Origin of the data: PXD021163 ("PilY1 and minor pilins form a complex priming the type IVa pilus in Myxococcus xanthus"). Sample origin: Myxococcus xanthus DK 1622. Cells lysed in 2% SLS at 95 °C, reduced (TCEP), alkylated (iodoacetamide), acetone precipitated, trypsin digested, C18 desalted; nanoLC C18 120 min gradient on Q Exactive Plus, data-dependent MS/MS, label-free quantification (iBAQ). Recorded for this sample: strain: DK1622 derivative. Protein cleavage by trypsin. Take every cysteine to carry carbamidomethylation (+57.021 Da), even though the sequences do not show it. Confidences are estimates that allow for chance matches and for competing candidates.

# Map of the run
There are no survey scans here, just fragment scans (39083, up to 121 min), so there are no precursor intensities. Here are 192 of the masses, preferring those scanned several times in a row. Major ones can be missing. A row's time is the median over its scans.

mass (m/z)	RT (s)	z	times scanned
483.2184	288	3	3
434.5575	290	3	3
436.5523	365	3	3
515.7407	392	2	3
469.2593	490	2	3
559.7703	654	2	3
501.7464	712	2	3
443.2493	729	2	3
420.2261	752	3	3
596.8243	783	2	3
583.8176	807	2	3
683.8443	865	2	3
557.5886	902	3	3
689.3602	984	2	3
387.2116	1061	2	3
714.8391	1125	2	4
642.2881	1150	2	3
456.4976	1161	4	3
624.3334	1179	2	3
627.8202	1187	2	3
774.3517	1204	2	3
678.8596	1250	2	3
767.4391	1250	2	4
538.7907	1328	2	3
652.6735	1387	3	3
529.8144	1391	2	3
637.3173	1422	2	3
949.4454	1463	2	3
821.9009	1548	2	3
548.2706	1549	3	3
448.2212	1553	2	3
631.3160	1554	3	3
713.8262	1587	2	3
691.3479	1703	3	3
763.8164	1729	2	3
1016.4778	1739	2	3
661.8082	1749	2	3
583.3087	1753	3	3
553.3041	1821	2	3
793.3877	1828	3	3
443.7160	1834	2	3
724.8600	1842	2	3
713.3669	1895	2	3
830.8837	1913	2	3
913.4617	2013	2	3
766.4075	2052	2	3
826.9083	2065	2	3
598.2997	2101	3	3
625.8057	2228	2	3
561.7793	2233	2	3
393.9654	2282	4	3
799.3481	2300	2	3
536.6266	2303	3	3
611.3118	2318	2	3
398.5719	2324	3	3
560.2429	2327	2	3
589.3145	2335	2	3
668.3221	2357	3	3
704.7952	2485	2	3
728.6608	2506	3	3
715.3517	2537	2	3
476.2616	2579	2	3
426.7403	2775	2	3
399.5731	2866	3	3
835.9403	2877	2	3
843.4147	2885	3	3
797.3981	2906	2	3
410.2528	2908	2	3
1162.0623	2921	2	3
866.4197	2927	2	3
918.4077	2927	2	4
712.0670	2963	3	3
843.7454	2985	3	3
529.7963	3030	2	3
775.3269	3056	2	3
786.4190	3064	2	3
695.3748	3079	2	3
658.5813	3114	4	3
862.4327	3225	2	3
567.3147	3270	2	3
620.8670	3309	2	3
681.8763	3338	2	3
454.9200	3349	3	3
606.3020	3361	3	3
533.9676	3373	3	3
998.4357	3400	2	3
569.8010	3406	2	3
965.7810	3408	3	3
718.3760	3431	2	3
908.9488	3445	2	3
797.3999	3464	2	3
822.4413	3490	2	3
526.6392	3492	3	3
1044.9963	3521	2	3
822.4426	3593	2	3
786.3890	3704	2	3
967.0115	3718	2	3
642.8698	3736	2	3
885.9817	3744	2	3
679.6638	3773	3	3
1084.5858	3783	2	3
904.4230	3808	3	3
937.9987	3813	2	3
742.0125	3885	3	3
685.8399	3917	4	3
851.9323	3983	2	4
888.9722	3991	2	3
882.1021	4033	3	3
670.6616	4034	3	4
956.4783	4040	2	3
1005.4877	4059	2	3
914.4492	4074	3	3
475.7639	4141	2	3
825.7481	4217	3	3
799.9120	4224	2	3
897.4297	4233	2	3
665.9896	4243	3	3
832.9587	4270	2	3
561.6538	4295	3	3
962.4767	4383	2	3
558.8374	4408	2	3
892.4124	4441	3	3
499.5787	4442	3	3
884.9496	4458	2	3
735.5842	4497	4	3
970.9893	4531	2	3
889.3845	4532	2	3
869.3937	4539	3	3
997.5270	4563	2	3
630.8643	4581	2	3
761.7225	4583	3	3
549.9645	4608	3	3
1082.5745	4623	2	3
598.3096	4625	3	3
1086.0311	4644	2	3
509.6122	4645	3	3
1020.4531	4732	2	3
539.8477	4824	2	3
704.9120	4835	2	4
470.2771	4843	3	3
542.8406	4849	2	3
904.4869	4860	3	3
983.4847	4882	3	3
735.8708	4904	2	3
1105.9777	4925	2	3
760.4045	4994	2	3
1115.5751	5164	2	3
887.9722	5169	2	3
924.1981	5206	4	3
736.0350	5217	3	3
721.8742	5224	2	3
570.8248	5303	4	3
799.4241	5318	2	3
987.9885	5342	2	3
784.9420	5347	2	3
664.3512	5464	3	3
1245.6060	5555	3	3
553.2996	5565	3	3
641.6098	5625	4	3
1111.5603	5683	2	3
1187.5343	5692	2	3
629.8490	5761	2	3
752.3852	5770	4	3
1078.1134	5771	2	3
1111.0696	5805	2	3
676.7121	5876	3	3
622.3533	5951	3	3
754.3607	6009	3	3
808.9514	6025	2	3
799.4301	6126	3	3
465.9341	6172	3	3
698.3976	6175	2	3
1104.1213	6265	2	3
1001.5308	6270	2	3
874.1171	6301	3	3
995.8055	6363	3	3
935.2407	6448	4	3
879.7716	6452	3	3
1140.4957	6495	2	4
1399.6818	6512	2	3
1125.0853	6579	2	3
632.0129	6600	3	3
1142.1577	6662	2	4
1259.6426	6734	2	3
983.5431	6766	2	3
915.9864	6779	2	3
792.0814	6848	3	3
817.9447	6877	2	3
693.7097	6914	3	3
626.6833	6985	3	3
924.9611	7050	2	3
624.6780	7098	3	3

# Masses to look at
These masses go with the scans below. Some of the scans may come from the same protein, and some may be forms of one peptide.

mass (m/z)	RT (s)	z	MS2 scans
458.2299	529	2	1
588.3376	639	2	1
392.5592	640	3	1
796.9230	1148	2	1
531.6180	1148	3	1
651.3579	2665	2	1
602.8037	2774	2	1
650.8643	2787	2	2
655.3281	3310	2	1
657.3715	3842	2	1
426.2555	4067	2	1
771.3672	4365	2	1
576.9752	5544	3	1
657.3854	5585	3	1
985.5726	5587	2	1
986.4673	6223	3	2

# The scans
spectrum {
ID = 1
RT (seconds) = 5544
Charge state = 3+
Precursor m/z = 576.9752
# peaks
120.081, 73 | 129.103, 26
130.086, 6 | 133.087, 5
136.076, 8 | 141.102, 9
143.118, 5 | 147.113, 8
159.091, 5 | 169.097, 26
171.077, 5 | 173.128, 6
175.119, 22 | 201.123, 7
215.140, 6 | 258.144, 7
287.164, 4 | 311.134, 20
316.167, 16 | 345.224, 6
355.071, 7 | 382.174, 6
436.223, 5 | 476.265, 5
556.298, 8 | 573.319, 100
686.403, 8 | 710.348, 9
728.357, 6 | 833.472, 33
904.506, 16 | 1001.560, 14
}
Annotation: 175.119: y1, 345.224: y3, 476.265: y4, 573.319: y5, 287.164: y5++, 686.403: y6, 833.472: y7, 904.506: y8, 1001.560: y9, 728.357: b7, 556.298: y5-NH3, 311.134: b3-NH3, 382.174: b4-NH3, 710.348: b7-H2O, 141.102: internal PA-CO, 169.097: internal PA, 173.128: internal SL-CO, 201.123: internal SL, 316.167: internal PAF, 120.081: immonium F
Candidate sequences:
1. QAQAESLPAFLPMGLR | 99%

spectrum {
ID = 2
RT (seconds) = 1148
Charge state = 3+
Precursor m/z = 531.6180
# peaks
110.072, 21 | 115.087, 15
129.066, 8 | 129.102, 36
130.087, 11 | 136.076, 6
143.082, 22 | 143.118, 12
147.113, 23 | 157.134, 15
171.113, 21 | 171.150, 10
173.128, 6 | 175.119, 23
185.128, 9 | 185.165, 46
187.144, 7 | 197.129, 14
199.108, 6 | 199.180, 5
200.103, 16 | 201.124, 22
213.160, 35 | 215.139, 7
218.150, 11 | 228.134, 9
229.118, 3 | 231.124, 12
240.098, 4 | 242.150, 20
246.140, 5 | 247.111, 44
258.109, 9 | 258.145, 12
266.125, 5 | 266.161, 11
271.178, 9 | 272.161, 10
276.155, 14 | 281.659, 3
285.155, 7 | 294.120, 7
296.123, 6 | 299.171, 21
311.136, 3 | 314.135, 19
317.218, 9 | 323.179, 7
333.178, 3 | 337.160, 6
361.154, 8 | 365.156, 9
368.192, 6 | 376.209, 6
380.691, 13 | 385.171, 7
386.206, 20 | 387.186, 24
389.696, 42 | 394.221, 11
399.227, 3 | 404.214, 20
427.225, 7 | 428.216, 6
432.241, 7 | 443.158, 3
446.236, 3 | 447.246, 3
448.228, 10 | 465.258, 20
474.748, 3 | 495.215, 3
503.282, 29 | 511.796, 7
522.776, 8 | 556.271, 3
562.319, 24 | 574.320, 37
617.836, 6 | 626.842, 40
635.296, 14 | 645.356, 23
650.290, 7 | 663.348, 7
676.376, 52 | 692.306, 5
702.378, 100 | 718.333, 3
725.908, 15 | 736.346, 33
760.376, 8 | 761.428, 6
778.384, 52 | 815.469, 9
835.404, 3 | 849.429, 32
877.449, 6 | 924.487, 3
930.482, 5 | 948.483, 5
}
Annotation: 147.113: y1, 276.155: y2, 404.214: y3, 503.282: y4, 574.320: y5, 645.356: y6, 323.179: y6++, 702.378: y7, 815.469: y8, 930.482: y9, 266.161: b2, 394.221: b3, 465.258: b4, 281.659: b5++, 778.384: b7, 389.696: b7++, 446.236: b8++, 948.483: b9, 474.748: b9++, 129.102: y1-H2O, 130.087: y1-NH3, 258.145: y2-H2O, 386.206: y3-H2O, 387.186: y3-NH3, 399.227: y8-H2O++, 376.209: b3-H2O, 447.246: b4-H2O, 448.228: b4-NH3, 760.376: b7-H2O, 380.691: b7-H2O++, 115.087: internal AA-CO, 129.066: internal GA, 143.082: internal AA, 143.118: internal IG-CO, 171.113: internal IG, 199.108: internal PT, 200.103: internal QA, 201.124: internal DI-CO, 228.134: internal VQ, 229.118: internal DI, 240.098: internal QE-H2O, 242.150: internal IGA, 258.109: internal QE, 266.125: internal HQ, 296.123: internal PTD-H2O, 299.171: internal AVQ, 314.135: internal PTD, 337.160: internal HQA, 385.171: internal APTD, 428.216: internal AVQE, 110.072: immonium H
Candidate sequences:
1. KHQAPTDIGAAVQEK | 99%

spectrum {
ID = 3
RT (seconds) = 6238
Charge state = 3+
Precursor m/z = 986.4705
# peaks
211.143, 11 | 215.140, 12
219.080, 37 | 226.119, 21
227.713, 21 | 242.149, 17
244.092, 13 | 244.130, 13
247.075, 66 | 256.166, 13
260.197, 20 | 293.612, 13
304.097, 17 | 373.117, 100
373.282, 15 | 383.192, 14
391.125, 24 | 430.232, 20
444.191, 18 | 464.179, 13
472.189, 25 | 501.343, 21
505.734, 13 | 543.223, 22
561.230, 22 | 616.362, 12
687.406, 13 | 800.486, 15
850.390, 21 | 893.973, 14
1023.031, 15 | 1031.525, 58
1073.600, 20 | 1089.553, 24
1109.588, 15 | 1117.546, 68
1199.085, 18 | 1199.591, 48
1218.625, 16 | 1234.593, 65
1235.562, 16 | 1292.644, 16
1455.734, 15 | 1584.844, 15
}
Annotation: none made
Candidate sequences: no reliable match

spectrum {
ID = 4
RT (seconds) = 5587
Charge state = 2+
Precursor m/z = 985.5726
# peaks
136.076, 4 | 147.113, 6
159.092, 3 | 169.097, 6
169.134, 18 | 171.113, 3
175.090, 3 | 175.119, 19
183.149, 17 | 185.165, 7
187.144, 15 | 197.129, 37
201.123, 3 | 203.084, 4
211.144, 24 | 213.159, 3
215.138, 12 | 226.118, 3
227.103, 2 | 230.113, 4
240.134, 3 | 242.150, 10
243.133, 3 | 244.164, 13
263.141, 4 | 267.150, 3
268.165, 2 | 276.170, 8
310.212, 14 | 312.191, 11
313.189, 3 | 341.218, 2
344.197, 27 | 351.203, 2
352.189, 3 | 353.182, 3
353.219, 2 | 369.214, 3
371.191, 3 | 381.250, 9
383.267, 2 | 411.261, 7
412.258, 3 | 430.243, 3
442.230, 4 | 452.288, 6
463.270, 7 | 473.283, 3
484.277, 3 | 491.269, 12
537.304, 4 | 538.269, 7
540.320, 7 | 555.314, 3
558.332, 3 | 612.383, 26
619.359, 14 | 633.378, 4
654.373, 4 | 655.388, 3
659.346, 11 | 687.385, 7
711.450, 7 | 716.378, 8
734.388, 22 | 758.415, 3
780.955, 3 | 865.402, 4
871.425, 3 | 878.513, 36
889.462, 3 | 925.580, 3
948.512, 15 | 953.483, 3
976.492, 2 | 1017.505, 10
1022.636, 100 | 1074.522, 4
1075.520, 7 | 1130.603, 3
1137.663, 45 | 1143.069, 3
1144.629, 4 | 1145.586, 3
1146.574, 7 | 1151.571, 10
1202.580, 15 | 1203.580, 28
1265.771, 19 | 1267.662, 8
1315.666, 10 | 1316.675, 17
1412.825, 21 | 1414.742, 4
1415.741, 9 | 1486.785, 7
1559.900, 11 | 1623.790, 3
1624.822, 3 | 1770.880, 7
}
Annotation: 175.119: y1, 612.383: y6, 711.450: y7, 925.580: y9, 1022.636: y10, 1137.663: y11, 1265.771: y12, 633.378: y12++, 1412.825: y13, 1559.900: y14, 878.513: y16++, 215.138: b2, 312.191: b3, 411.261: b4, 558.332: b5, 948.512: b8, 197.129: b2-H2O, 540.320: b5-H2O, 687.385: b6-H2O, 187.144: a2, 383.267: a4, 169.097: internal PA, 171.113: internal AV, 183.149: internal LP-CO, 185.165: internal LV-CO, 211.144: internal LP, 213.159: internal LV, 268.165: internal VPA, 276.170: internal FK, 310.212: internal LPV, 341.218: internal AVVA, 344.197: internal PVF, 381.250: internal LVPA, 442.230: internal KDPT, 491.269: internal PVFF, 538.269: internal FFKD, 619.359: internal PVFFK, 734.388: internal PVFFKD
Candidate sequences:
1. TLPVFFKDPTLVPAVVAR | 90%

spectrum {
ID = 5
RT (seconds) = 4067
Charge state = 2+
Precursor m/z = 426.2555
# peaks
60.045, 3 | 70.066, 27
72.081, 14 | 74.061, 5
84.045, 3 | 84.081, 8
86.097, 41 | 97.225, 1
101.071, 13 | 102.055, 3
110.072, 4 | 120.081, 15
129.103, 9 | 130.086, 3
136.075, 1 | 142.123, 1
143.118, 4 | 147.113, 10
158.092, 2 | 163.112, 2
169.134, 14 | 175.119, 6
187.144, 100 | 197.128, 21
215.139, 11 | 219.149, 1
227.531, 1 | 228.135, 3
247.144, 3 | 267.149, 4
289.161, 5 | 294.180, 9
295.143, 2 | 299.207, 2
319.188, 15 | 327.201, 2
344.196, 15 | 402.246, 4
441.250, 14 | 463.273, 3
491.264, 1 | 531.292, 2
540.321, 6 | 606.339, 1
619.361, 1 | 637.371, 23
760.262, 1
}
Annotation: 147.113: y1, 294.180: y2, 441.250: y3, 540.321: y4, 637.371: y5, 319.188: y5++, 215.139: b2, 129.103: y1-H2O, 130.086: y1-NH3, 197.128: b2-H2O, 74.061: a1, 187.144: a2, 219.149: internal VF-CO, 247.144: internal VF, 267.149: internal FF-CO, 295.143: internal FF, 344.196: internal PVF, 491.264: internal PVFF, 70.066: immonium P, 72.081: immonium V, 84.081: immonium K-NH3, 86.097: immonium L/I, 120.081: immonium F
Candidate sequences:
1. TLPVFFK | 99%
Probable co-eluting peptide: KGLPFSLELGGR [z=3] - 175.119: y1, 289.161: y3, 299.207: b3, 402.246: y4, 531.292: y5

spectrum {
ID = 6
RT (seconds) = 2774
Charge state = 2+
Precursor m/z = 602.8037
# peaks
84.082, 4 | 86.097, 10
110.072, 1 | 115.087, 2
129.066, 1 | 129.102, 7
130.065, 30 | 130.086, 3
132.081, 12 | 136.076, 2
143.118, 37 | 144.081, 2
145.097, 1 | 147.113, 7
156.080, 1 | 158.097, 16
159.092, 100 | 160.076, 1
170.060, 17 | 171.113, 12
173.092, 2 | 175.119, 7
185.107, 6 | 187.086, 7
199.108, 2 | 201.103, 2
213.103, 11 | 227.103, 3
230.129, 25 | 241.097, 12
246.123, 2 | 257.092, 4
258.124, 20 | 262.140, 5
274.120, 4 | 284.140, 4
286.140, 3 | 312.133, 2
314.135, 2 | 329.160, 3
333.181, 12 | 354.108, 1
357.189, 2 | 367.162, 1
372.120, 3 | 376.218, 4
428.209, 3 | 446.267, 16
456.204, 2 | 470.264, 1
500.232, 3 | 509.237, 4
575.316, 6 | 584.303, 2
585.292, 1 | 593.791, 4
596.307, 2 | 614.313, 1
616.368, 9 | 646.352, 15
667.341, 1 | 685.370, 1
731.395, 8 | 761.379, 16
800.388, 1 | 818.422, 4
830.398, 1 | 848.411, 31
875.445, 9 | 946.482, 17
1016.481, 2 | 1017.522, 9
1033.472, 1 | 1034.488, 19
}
Annotation: 175.119: y1, 446.267: y4, 575.316: y5, 646.352: y6, 761.379: y7, 848.411: y8, 1034.488: y9, 171.113: b2, 357.189: b3, 830.398: y8-H2O, 1016.481: y9-H2O, 509.237: y9-NH3++, 143.118: a2, 593.791: precursor-H2O++, 246.123: internal WS-CO, 274.120: internal WS, 86.097: immonium L/I, 159.092: immonium W
Candidate sequences:
1. AVWSDAELASR | 99%

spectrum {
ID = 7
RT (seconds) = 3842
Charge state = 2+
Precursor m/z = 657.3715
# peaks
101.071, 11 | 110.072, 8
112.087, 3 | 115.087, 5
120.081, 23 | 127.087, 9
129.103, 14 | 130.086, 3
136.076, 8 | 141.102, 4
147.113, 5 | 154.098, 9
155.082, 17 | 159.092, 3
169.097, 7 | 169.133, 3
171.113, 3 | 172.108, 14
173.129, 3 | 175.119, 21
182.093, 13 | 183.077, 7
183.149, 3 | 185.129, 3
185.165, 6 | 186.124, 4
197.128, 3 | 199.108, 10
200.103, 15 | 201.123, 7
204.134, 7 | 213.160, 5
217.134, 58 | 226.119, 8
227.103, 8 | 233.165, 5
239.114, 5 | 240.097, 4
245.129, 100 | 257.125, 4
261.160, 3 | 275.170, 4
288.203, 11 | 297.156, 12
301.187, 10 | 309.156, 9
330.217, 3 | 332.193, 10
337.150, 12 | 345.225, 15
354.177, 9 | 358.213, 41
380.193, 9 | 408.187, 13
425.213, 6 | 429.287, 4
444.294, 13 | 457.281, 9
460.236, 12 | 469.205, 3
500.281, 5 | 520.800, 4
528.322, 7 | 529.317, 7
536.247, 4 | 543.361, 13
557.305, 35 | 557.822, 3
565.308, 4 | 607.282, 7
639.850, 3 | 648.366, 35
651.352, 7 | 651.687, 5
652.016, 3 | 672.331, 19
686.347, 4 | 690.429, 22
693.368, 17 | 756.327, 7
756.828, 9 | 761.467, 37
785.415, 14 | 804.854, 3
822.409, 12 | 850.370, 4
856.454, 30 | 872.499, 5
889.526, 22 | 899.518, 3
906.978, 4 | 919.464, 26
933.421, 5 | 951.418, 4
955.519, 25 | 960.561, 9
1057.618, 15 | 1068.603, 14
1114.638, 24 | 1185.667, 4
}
Annotation: 175.119: y1, 288.203: y2, 345.225: y3, 444.294: y4, 543.361: y5, 690.429: y6, 761.467: y7, 889.526: y8, 960.561: y9, 1057.618: y10, 529.317: y10++, 1114.638: y11, 557.822: y11++, 1185.667: y12, 200.103: b2, 257.125: b3, 354.177: b4, 425.213: b5, 872.499: y8-NH3, 520.800: y10-NH3++, 182.093: b2-H2O, 183.077: b2-NH3, 239.114: b3-H2O, 240.097: b3-NH3, 337.150: b4-NH3, 408.187: b5-NH3, 536.247: b6-NH3, 607.282: b7-NH3, 101.071: a1, 172.108: a2, 648.366: precursor-H2O++, 226.119: internal AGP, 297.156: internal PAQ, 112.087: immonium R-NH3, 120.081: immonium F
Candidate sequences:
1. QAGPAQAFVVGLR | 99%

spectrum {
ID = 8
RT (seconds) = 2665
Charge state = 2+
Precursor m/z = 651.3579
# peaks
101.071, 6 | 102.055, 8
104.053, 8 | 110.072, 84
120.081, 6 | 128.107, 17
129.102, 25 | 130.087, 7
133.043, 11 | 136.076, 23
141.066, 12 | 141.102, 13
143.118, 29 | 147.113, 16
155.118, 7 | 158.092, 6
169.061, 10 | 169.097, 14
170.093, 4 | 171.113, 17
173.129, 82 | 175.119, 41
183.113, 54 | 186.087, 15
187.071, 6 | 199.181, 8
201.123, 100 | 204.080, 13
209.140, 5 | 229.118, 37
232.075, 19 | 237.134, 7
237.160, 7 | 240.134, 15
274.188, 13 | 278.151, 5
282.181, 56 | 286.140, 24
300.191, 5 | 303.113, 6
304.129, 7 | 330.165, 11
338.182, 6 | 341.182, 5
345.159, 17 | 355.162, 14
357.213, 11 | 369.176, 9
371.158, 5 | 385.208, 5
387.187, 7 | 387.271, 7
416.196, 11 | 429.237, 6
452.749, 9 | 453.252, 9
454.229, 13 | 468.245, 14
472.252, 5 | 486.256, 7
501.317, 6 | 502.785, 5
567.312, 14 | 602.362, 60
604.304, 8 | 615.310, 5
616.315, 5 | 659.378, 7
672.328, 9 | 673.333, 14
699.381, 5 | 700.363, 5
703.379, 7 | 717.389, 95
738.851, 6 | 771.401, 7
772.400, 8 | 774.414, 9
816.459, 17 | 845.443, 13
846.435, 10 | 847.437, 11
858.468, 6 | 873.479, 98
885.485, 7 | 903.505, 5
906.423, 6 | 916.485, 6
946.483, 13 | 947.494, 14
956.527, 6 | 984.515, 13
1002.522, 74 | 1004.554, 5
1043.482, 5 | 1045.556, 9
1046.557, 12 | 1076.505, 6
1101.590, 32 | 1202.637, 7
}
Annotation: 175.119: y1, 274.188: y2, 387.271: y3, 501.317: y4, 602.362: y5, 717.389: y6, 816.459: y7, 873.479: y8, 1002.522: y9, 1101.590: y10, 1202.637: y11, 201.123: b2, 300.191: b3, 429.237: b4, 486.256: b5, 158.092: y1-NH3, 699.381: y6-H2O, 984.515: y9-H2O, 183.113: b2-H2O, 282.181: b3-H2O, 468.245: b5-H2O, 567.312: b6-H2O, 173.129: a2, 169.061: internal EG-H2O, 187.071: internal EG, 229.118: internal VE, 286.140: internal VEG, 330.165: internal TVE, 385.208: internal VEGV, 387.187: internal TVEG, 102.055: immonium E
Candidate sequences:
1. VTVEGVN(deam)TNIVR | 98%

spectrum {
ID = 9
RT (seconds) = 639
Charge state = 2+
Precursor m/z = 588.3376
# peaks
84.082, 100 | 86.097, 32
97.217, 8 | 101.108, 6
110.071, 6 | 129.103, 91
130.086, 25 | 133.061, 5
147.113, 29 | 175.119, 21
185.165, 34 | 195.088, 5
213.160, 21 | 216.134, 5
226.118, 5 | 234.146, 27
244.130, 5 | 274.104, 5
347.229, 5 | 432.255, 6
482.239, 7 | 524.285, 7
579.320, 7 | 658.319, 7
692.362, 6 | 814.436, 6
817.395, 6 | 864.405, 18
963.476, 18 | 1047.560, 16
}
Annotation: 147.113: y1, 234.146: y2, 347.229: y3, 1047.560: y9, 524.285: y9++, 216.134: b2, 129.103: y1-H2O, 130.086: y1-NH3, 101.108: a1, 579.320: precursor-H2O++, 84.082: immonium K-NH3, 86.097: immonium L/I
Candidate sequences:
1. KSQDKLELSK | 99%

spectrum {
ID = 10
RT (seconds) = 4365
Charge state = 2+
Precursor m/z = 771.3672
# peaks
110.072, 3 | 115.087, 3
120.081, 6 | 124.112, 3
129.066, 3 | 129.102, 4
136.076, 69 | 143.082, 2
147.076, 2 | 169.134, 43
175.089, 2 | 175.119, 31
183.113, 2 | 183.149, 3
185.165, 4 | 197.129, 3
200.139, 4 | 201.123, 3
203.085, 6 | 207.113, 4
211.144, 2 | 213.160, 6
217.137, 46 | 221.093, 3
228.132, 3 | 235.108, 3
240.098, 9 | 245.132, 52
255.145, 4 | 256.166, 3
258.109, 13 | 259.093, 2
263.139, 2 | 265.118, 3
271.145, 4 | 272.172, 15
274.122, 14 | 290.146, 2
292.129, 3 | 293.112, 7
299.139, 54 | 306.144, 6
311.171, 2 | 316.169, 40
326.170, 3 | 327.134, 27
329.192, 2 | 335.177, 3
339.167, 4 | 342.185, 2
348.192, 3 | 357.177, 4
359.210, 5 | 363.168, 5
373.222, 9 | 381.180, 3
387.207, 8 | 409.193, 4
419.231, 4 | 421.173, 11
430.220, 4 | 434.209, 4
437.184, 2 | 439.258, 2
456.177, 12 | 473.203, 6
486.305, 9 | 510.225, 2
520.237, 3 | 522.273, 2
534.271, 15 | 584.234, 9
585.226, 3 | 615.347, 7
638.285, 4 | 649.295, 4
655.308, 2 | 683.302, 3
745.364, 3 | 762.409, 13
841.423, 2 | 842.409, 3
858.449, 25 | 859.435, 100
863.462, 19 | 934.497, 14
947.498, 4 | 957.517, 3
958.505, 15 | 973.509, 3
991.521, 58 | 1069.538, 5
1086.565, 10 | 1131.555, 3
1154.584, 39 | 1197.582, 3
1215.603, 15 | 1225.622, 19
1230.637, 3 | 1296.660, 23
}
Annotation: none made
Candidate sequences: no confident match
Several fragments fit a peptide of similar m/z: LMAAYGATFELTPR [z=2] - 175.119: y1, 245.132: b2, 272.172: y2, 316.169: b3, 373.222: y3, 387.207: b4, 486.305: y4, 615.347: y5, 863.462: y7, 934.497: y8, 991.521: y9, 1154.584: y10, 1225.622: y11, 1296.660: y12

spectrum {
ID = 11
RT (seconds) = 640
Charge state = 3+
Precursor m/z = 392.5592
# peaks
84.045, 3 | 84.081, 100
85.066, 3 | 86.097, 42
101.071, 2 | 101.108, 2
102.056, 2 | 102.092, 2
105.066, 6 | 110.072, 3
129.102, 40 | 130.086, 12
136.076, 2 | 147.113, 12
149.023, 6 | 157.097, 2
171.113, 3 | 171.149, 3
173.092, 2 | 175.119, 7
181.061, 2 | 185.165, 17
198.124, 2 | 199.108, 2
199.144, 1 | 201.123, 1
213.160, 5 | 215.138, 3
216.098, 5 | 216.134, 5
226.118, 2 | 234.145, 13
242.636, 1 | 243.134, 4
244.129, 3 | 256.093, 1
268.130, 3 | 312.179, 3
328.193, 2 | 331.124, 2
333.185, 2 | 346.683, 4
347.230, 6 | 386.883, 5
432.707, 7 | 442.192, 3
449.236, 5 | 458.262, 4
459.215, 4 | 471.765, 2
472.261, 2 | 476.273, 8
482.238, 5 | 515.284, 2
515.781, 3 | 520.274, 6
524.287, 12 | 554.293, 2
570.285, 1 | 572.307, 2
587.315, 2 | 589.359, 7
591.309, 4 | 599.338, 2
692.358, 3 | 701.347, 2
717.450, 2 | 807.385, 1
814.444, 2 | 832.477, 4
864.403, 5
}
The same neutral mass as scan 9, at another charge and at about the same time. Shared peaks include that scan's b2, y1, y2, y3 and y9++.
Annotation: 147.113: y1, 234.145: y2, 347.230: y3, 476.273: y4, 589.359: y5, 717.450: y6, 832.477: y7, 524.287: y9++, 216.134: b2, 459.215: b4, 587.315: b5, 471.765: b8++, 515.284: b9++, 129.102: y1-H2O, 130.086: y1-NH3, 458.262: y4-H2O, 472.261: y8-NH3++, 198.124: b2-H2O, 199.108: b2-NH3, 442.192: b4-NH3, 570.285: b5-NH3, 101.108: a1, 386.883: precursor-NH3+++, 331.124: internal SQD, 84.045: immonium E-H2O, 84.081: immonium K-NH3, 86.097: immonium L/I, 101.071: immonium Q, 102.056: immonium E
Candidate sequences:
1. KSQDKLELSK | 99%

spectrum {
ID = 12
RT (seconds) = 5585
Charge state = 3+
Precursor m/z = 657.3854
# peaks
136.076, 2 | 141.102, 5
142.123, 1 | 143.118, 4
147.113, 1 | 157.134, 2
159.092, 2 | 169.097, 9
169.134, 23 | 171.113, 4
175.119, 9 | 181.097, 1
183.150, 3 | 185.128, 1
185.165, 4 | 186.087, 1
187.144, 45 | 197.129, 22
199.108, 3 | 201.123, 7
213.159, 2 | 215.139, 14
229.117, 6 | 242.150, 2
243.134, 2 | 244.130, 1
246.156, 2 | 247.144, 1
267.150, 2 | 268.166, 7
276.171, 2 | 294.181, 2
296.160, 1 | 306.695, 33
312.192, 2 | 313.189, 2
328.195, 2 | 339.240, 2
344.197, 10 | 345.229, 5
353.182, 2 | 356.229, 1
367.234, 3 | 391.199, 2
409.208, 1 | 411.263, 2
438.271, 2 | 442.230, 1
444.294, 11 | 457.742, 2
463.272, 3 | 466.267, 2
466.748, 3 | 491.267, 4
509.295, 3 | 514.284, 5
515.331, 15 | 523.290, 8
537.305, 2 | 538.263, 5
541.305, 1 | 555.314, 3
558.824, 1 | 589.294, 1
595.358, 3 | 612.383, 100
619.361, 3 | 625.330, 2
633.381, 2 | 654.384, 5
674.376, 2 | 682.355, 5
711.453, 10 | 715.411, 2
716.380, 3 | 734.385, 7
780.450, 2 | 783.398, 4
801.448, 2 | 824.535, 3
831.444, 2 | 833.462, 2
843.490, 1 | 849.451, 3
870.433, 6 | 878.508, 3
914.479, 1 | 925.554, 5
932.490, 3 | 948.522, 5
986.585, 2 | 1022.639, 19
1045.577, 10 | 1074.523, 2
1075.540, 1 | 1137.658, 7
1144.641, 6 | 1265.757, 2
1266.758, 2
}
The same neutral mass as scan 4, in a different charge state and at about the same time. The peaks in common include scan 4's y1, y6, y7, y10, y11, y12, y12++ and y16++.
Annotation: 175.119: y1, 246.156: y2, 345.229: y3, 444.294: y4, 515.331: y5, 612.383: y6, 306.695: y6++, 711.453: y7, 356.229: y7++, 824.535: y8, 1022.639: y10, 1137.658: y11, 1265.757: y12, 633.381: y12++, 780.450: y14++, 878.508: y16++, 215.139: b2, 312.192: b3, 411.263: b4, 948.522: b8, 1045.577: b9, 523.290: b9++, 328.195: y3-NH3, 595.358: y6-NH3, 197.129: b2-H2O, 294.181: b3-H2O, 514.284: b9-H2O++, 187.144: a2, 141.102: internal PA-CO, 143.118: internal AV-CO, 169.097: internal PA, 171.113: internal AV, 181.097: internal PT-H2O, 185.165: internal LV-CO, 199.108: internal PT, 213.159: internal LV, 244.130: internal KD, 247.144: internal VF, 268.166: internal VPA, 276.171: internal FK, 344.197: internal PVF, 367.234: internal VPAV, 391.199: internal FKD, 438.271: internal PAVVA, 442.230: internal KDPT, 491.267: internal PVFF, 538.263: internal FFKD, 619.361: internal PVFFK, 734.385: internal PVFFKD, 1266.758: y12 isotope
Candidate sequences:
1. TLPVFFKDPTLVPAVVAR | 99%

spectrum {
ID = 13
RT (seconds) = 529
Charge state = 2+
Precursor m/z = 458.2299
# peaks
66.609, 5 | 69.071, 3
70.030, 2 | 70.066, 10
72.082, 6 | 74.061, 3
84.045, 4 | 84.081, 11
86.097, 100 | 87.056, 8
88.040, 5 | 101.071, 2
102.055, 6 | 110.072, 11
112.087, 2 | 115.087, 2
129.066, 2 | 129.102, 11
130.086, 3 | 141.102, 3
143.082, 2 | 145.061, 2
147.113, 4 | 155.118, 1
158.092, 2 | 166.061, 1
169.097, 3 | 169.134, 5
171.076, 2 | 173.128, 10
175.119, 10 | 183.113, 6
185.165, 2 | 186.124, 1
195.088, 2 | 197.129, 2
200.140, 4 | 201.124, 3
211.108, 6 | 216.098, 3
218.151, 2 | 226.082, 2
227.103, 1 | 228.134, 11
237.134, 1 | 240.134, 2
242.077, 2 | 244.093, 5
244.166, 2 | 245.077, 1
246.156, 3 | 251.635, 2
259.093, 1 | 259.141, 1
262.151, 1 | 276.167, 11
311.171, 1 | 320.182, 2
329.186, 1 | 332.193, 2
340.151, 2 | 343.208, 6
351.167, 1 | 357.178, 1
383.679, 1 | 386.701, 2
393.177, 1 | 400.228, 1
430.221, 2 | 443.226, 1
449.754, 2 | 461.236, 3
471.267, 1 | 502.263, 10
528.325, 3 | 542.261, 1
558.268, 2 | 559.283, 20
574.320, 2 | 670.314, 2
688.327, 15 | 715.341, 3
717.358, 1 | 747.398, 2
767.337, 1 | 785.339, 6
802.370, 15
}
Annotation: 175.119: y1, 276.167: y2, 502.263: y4, 251.635: y4++, 559.283: y5, 688.327: y6, 802.370: y7, 228.134: b2, 357.178: b3, 158.092: y1-NH3, 259.141: y2-NH3, 542.261: y5-NH3, 670.314: y6-H2O, 785.339: y7-NH3, 393.177: y7-NH3++, 211.108: b2-NH3, 340.151: b3-NH3, 200.140: a2, 329.186: a3, 216.098: internal NE-CO, 226.082: internal NE-H2O, 227.103: internal PE, 244.093: internal NE, 70.066: immonium P, 74.061: immonium T, 84.045: immonium E-H2O, 86.097: immonium L/I, 87.056: immonium N, 102.055: immonium E, 112.087: immonium R-NH3
Candidate sequences:
1. INEGPETR | 99%

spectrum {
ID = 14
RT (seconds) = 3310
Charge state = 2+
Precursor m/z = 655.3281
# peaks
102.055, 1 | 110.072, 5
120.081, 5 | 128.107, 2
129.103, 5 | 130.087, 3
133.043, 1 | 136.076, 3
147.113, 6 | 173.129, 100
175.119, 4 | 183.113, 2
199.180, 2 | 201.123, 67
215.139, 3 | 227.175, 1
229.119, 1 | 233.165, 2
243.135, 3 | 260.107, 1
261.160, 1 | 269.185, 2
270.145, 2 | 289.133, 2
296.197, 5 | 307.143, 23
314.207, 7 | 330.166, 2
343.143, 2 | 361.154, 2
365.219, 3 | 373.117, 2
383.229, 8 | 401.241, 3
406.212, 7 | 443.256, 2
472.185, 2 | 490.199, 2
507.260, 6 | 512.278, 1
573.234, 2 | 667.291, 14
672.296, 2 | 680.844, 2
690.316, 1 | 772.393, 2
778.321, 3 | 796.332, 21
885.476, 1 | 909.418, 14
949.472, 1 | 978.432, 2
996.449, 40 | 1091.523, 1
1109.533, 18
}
Annotation: 147.113: y1, 307.143: y2, 406.212: y3, 507.260: y4, 667.291: y5, 796.332: y6, 909.418: y7, 996.449: y8, 1109.533: y9, 201.123: b2, 314.207: b3, 401.241: b4, 129.103: y1-H2O, 130.087: y1-NH3, 289.133: y2-H2O, 778.321: y6-H2O, 978.432: y8-H2O, 1091.523: y9-H2O, 183.113: b2-H2O, 296.197: b3-H2O, 383.229: b4-H2O, 173.129: a2, 199.180: internal II-CO, 215.139: internal LE-CO, 227.175: internal II, 243.135: internal LE, 260.107: internal VC, 330.166: internal SLE, 343.143: internal CTV-H2O, 361.154: internal CTV, 490.199: internal SLEC, 102.055: immonium E, 133.043: immonium C(cam)
Candidate sequences:
1. SIISLECTVCK | 99%

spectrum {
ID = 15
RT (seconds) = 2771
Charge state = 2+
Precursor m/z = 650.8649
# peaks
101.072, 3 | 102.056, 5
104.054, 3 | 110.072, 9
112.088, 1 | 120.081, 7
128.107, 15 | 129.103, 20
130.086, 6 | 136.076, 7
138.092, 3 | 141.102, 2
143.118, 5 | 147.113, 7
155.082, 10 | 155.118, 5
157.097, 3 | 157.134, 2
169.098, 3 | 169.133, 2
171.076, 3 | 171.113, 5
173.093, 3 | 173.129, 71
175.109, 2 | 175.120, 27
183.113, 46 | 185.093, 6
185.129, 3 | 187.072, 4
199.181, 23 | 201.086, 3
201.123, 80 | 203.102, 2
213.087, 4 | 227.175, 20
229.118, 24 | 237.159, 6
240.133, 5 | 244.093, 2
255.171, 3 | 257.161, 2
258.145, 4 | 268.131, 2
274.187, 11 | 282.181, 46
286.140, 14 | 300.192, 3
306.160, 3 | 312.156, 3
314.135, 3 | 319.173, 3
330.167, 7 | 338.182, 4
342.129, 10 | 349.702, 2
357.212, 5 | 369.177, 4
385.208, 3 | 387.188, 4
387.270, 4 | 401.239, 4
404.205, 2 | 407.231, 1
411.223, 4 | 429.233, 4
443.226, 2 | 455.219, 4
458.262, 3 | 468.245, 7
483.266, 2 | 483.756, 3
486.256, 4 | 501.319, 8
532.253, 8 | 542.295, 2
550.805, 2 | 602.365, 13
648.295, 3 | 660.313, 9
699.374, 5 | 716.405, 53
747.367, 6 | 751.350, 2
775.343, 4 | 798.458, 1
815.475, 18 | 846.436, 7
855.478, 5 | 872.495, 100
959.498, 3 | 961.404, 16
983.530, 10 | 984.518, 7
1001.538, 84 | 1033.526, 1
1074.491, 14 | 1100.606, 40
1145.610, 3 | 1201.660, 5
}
Compared with scan 8, this peptide measures about 0.99 Da lighter. Recurring here: scan 8's b3, b4, b5, y1, y2, y3, y4 and y5. Shifted by that mass: that scan's y6 to 716.405, y7 to 815.475, y8 to 872.495, y9 to 1001.538, y10 to 1100.606.
Annotation: 175.120: y1, 274.187: y2, 387.270: y3, 501.319: y4, 602.365: y5, 716.405: y6, 815.475: y7, 872.495: y8, 1001.538: y9, 1100.606: y10, 550.805: y10++, 1201.660: y11, 201.123: b2, 300.192: b3, 429.233: b4, 486.256: b5, 699.374: b7, 257.161: y2-NH3, 349.702: y6-H2O++, 983.530: y9-H2O, 984.518: y9-NH3, 542.295: y10-NH3++, 183.113: b2-H2O, 282.181: b3-H2O, 411.223: b4-H2O, 468.245: b5-H2O, 173.129: a2, 401.239: a4, 458.262: a5, 129.103: internal GV-CO, 157.097: internal GV, 187.072: internal EG, 229.118: internal VE, 268.131: internal VEG-H2O, 286.140: internal VEG, 312.156: internal TVE-H2O, 330.167: internal TVE, 385.208: internal VEGV, 387.188: internal TVEG, 443.226: internal NTNI, 102.056: immonium E, 112.088: immonium R-NH3
Candidate sequences:
1. VTVEGVNTNIVR | 99%
Probable co-eluting peptide: ILLGEDQPEMR [z=2] - 227.175: b2, 306.160: y2, 532.253: y4, 660.313: y5, 775.343: y6, 961.404: y8, 1074.491: y9

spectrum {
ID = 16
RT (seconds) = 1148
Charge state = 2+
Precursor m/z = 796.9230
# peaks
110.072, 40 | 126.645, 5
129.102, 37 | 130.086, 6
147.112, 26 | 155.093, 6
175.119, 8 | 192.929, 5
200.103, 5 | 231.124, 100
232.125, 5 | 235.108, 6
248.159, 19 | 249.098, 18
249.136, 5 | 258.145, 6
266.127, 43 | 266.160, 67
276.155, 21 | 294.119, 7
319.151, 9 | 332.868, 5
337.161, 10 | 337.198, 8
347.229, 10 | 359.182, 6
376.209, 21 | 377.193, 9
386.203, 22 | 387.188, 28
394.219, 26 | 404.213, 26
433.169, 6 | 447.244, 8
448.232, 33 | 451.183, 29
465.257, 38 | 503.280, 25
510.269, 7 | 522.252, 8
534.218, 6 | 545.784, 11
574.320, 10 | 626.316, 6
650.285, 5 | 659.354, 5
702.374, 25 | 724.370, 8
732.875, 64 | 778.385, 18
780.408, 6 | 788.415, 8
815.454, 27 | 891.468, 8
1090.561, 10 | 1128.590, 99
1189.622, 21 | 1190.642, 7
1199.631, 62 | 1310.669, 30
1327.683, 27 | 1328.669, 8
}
The same neutral mass as scan 2, at another charge and at about the same time. Recurring here: scan 2's b7, y1, y2, y3, y4, y5, y7 and y8.
Annotation: 147.112: y1, 276.155: y2, 404.213: y3, 503.280: y4, 574.320: y5, 702.374: y7, 815.454: y8, 1128.590: y11, 1199.631: y12, 1327.683: y13, 732.875: y14++, 266.160: b2, 394.219: b3, 465.257: b4, 778.385: b7, 891.468: b8, 510.269: b10++, 1090.561: b11, 545.784: b11++, 1189.622: b12, 659.354: b13++, 129.102: y1-H2O, 130.086: y1-NH3, 258.145: y2-H2O, 386.203: y3-H2O, 387.188: y3-NH3, 1310.669: y13-NH3, 724.370: y14-NH3++, 249.136: b2-NH3, 376.209: b3-H2O, 377.193: b3-NH3, 447.244: b4-H2O, 448.232: b4-NH3, 788.415: precursor-NH3++, 200.103: internal QA, 266.127: internal HQ, 337.161: internal HQA, 110.072: immonium H
Candidate sequences:
1. KHQAPTDIGAAVQEK | 99%

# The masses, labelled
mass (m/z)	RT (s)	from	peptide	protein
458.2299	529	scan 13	INEGPETR	CRM domain-containing protein (Q1DDA8)
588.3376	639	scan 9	KSQDKLELSK	rpmG1
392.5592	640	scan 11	KSQDKLELSK	rpmG1
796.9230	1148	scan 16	KHQAPTDIGAAVQEK	GST N-terminal domain-containing protein (Q1CXG6)
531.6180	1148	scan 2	KHQAPTDIGAAVQEK	GST N-terminal domain-containing protein (Q1CXG6)
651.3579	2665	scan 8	VTVEGVN(deam)TNIVR	rplW
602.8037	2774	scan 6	AVWSDAELASR	GST N-terminal domain-containing protein (Q1CXG6)
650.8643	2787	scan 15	VTVEGVNTNIVR	rplW
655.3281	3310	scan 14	SIISLECTVCK	rpmG1
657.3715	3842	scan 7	QAGPAQAFVVGLR	Social motility and stimulation tgl protein (Q1D7T7)
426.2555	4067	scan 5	TLPVFFK	Social motility and stimulation tgl protein (Q1D7T7)
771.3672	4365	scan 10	no label	-
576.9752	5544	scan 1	QAQAESLPAFLPMGLR	GST N-terminal domain-containing protein (Q1CXG6)
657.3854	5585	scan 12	TLPVFFKDPTLVPAVVAR	Social motility and stimulation tgl protein (Q1D7T7)
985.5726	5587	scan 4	TLPVFFKDPTLVPAVVAR	Social motility and stimulation tgl protein (Q1D7T7)
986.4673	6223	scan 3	no label	-

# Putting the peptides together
- Scans 1, 2, 6 and 16: 3 peptides of GST N-terminal domain-containing protein (MXAN_6790, Q1CXG6). These scans cover residues 130-145, 162-176 and 228-238 of its 256 residues.
- Scans 4, 5, 7 and 12: 3 peptides of Social motility and stimulation tgl protein (MXAN_3083, Q1D7T7). These scans cover residues 36-48 and 120-137 of its 155 residues.
- Scans 9, 11 and 14: 2 peptides of Large ribosomal subunit protein bL33A (rpmG1, Q1D7V0). These scans cover residues 7-17 and 29-38 of its 54 residues.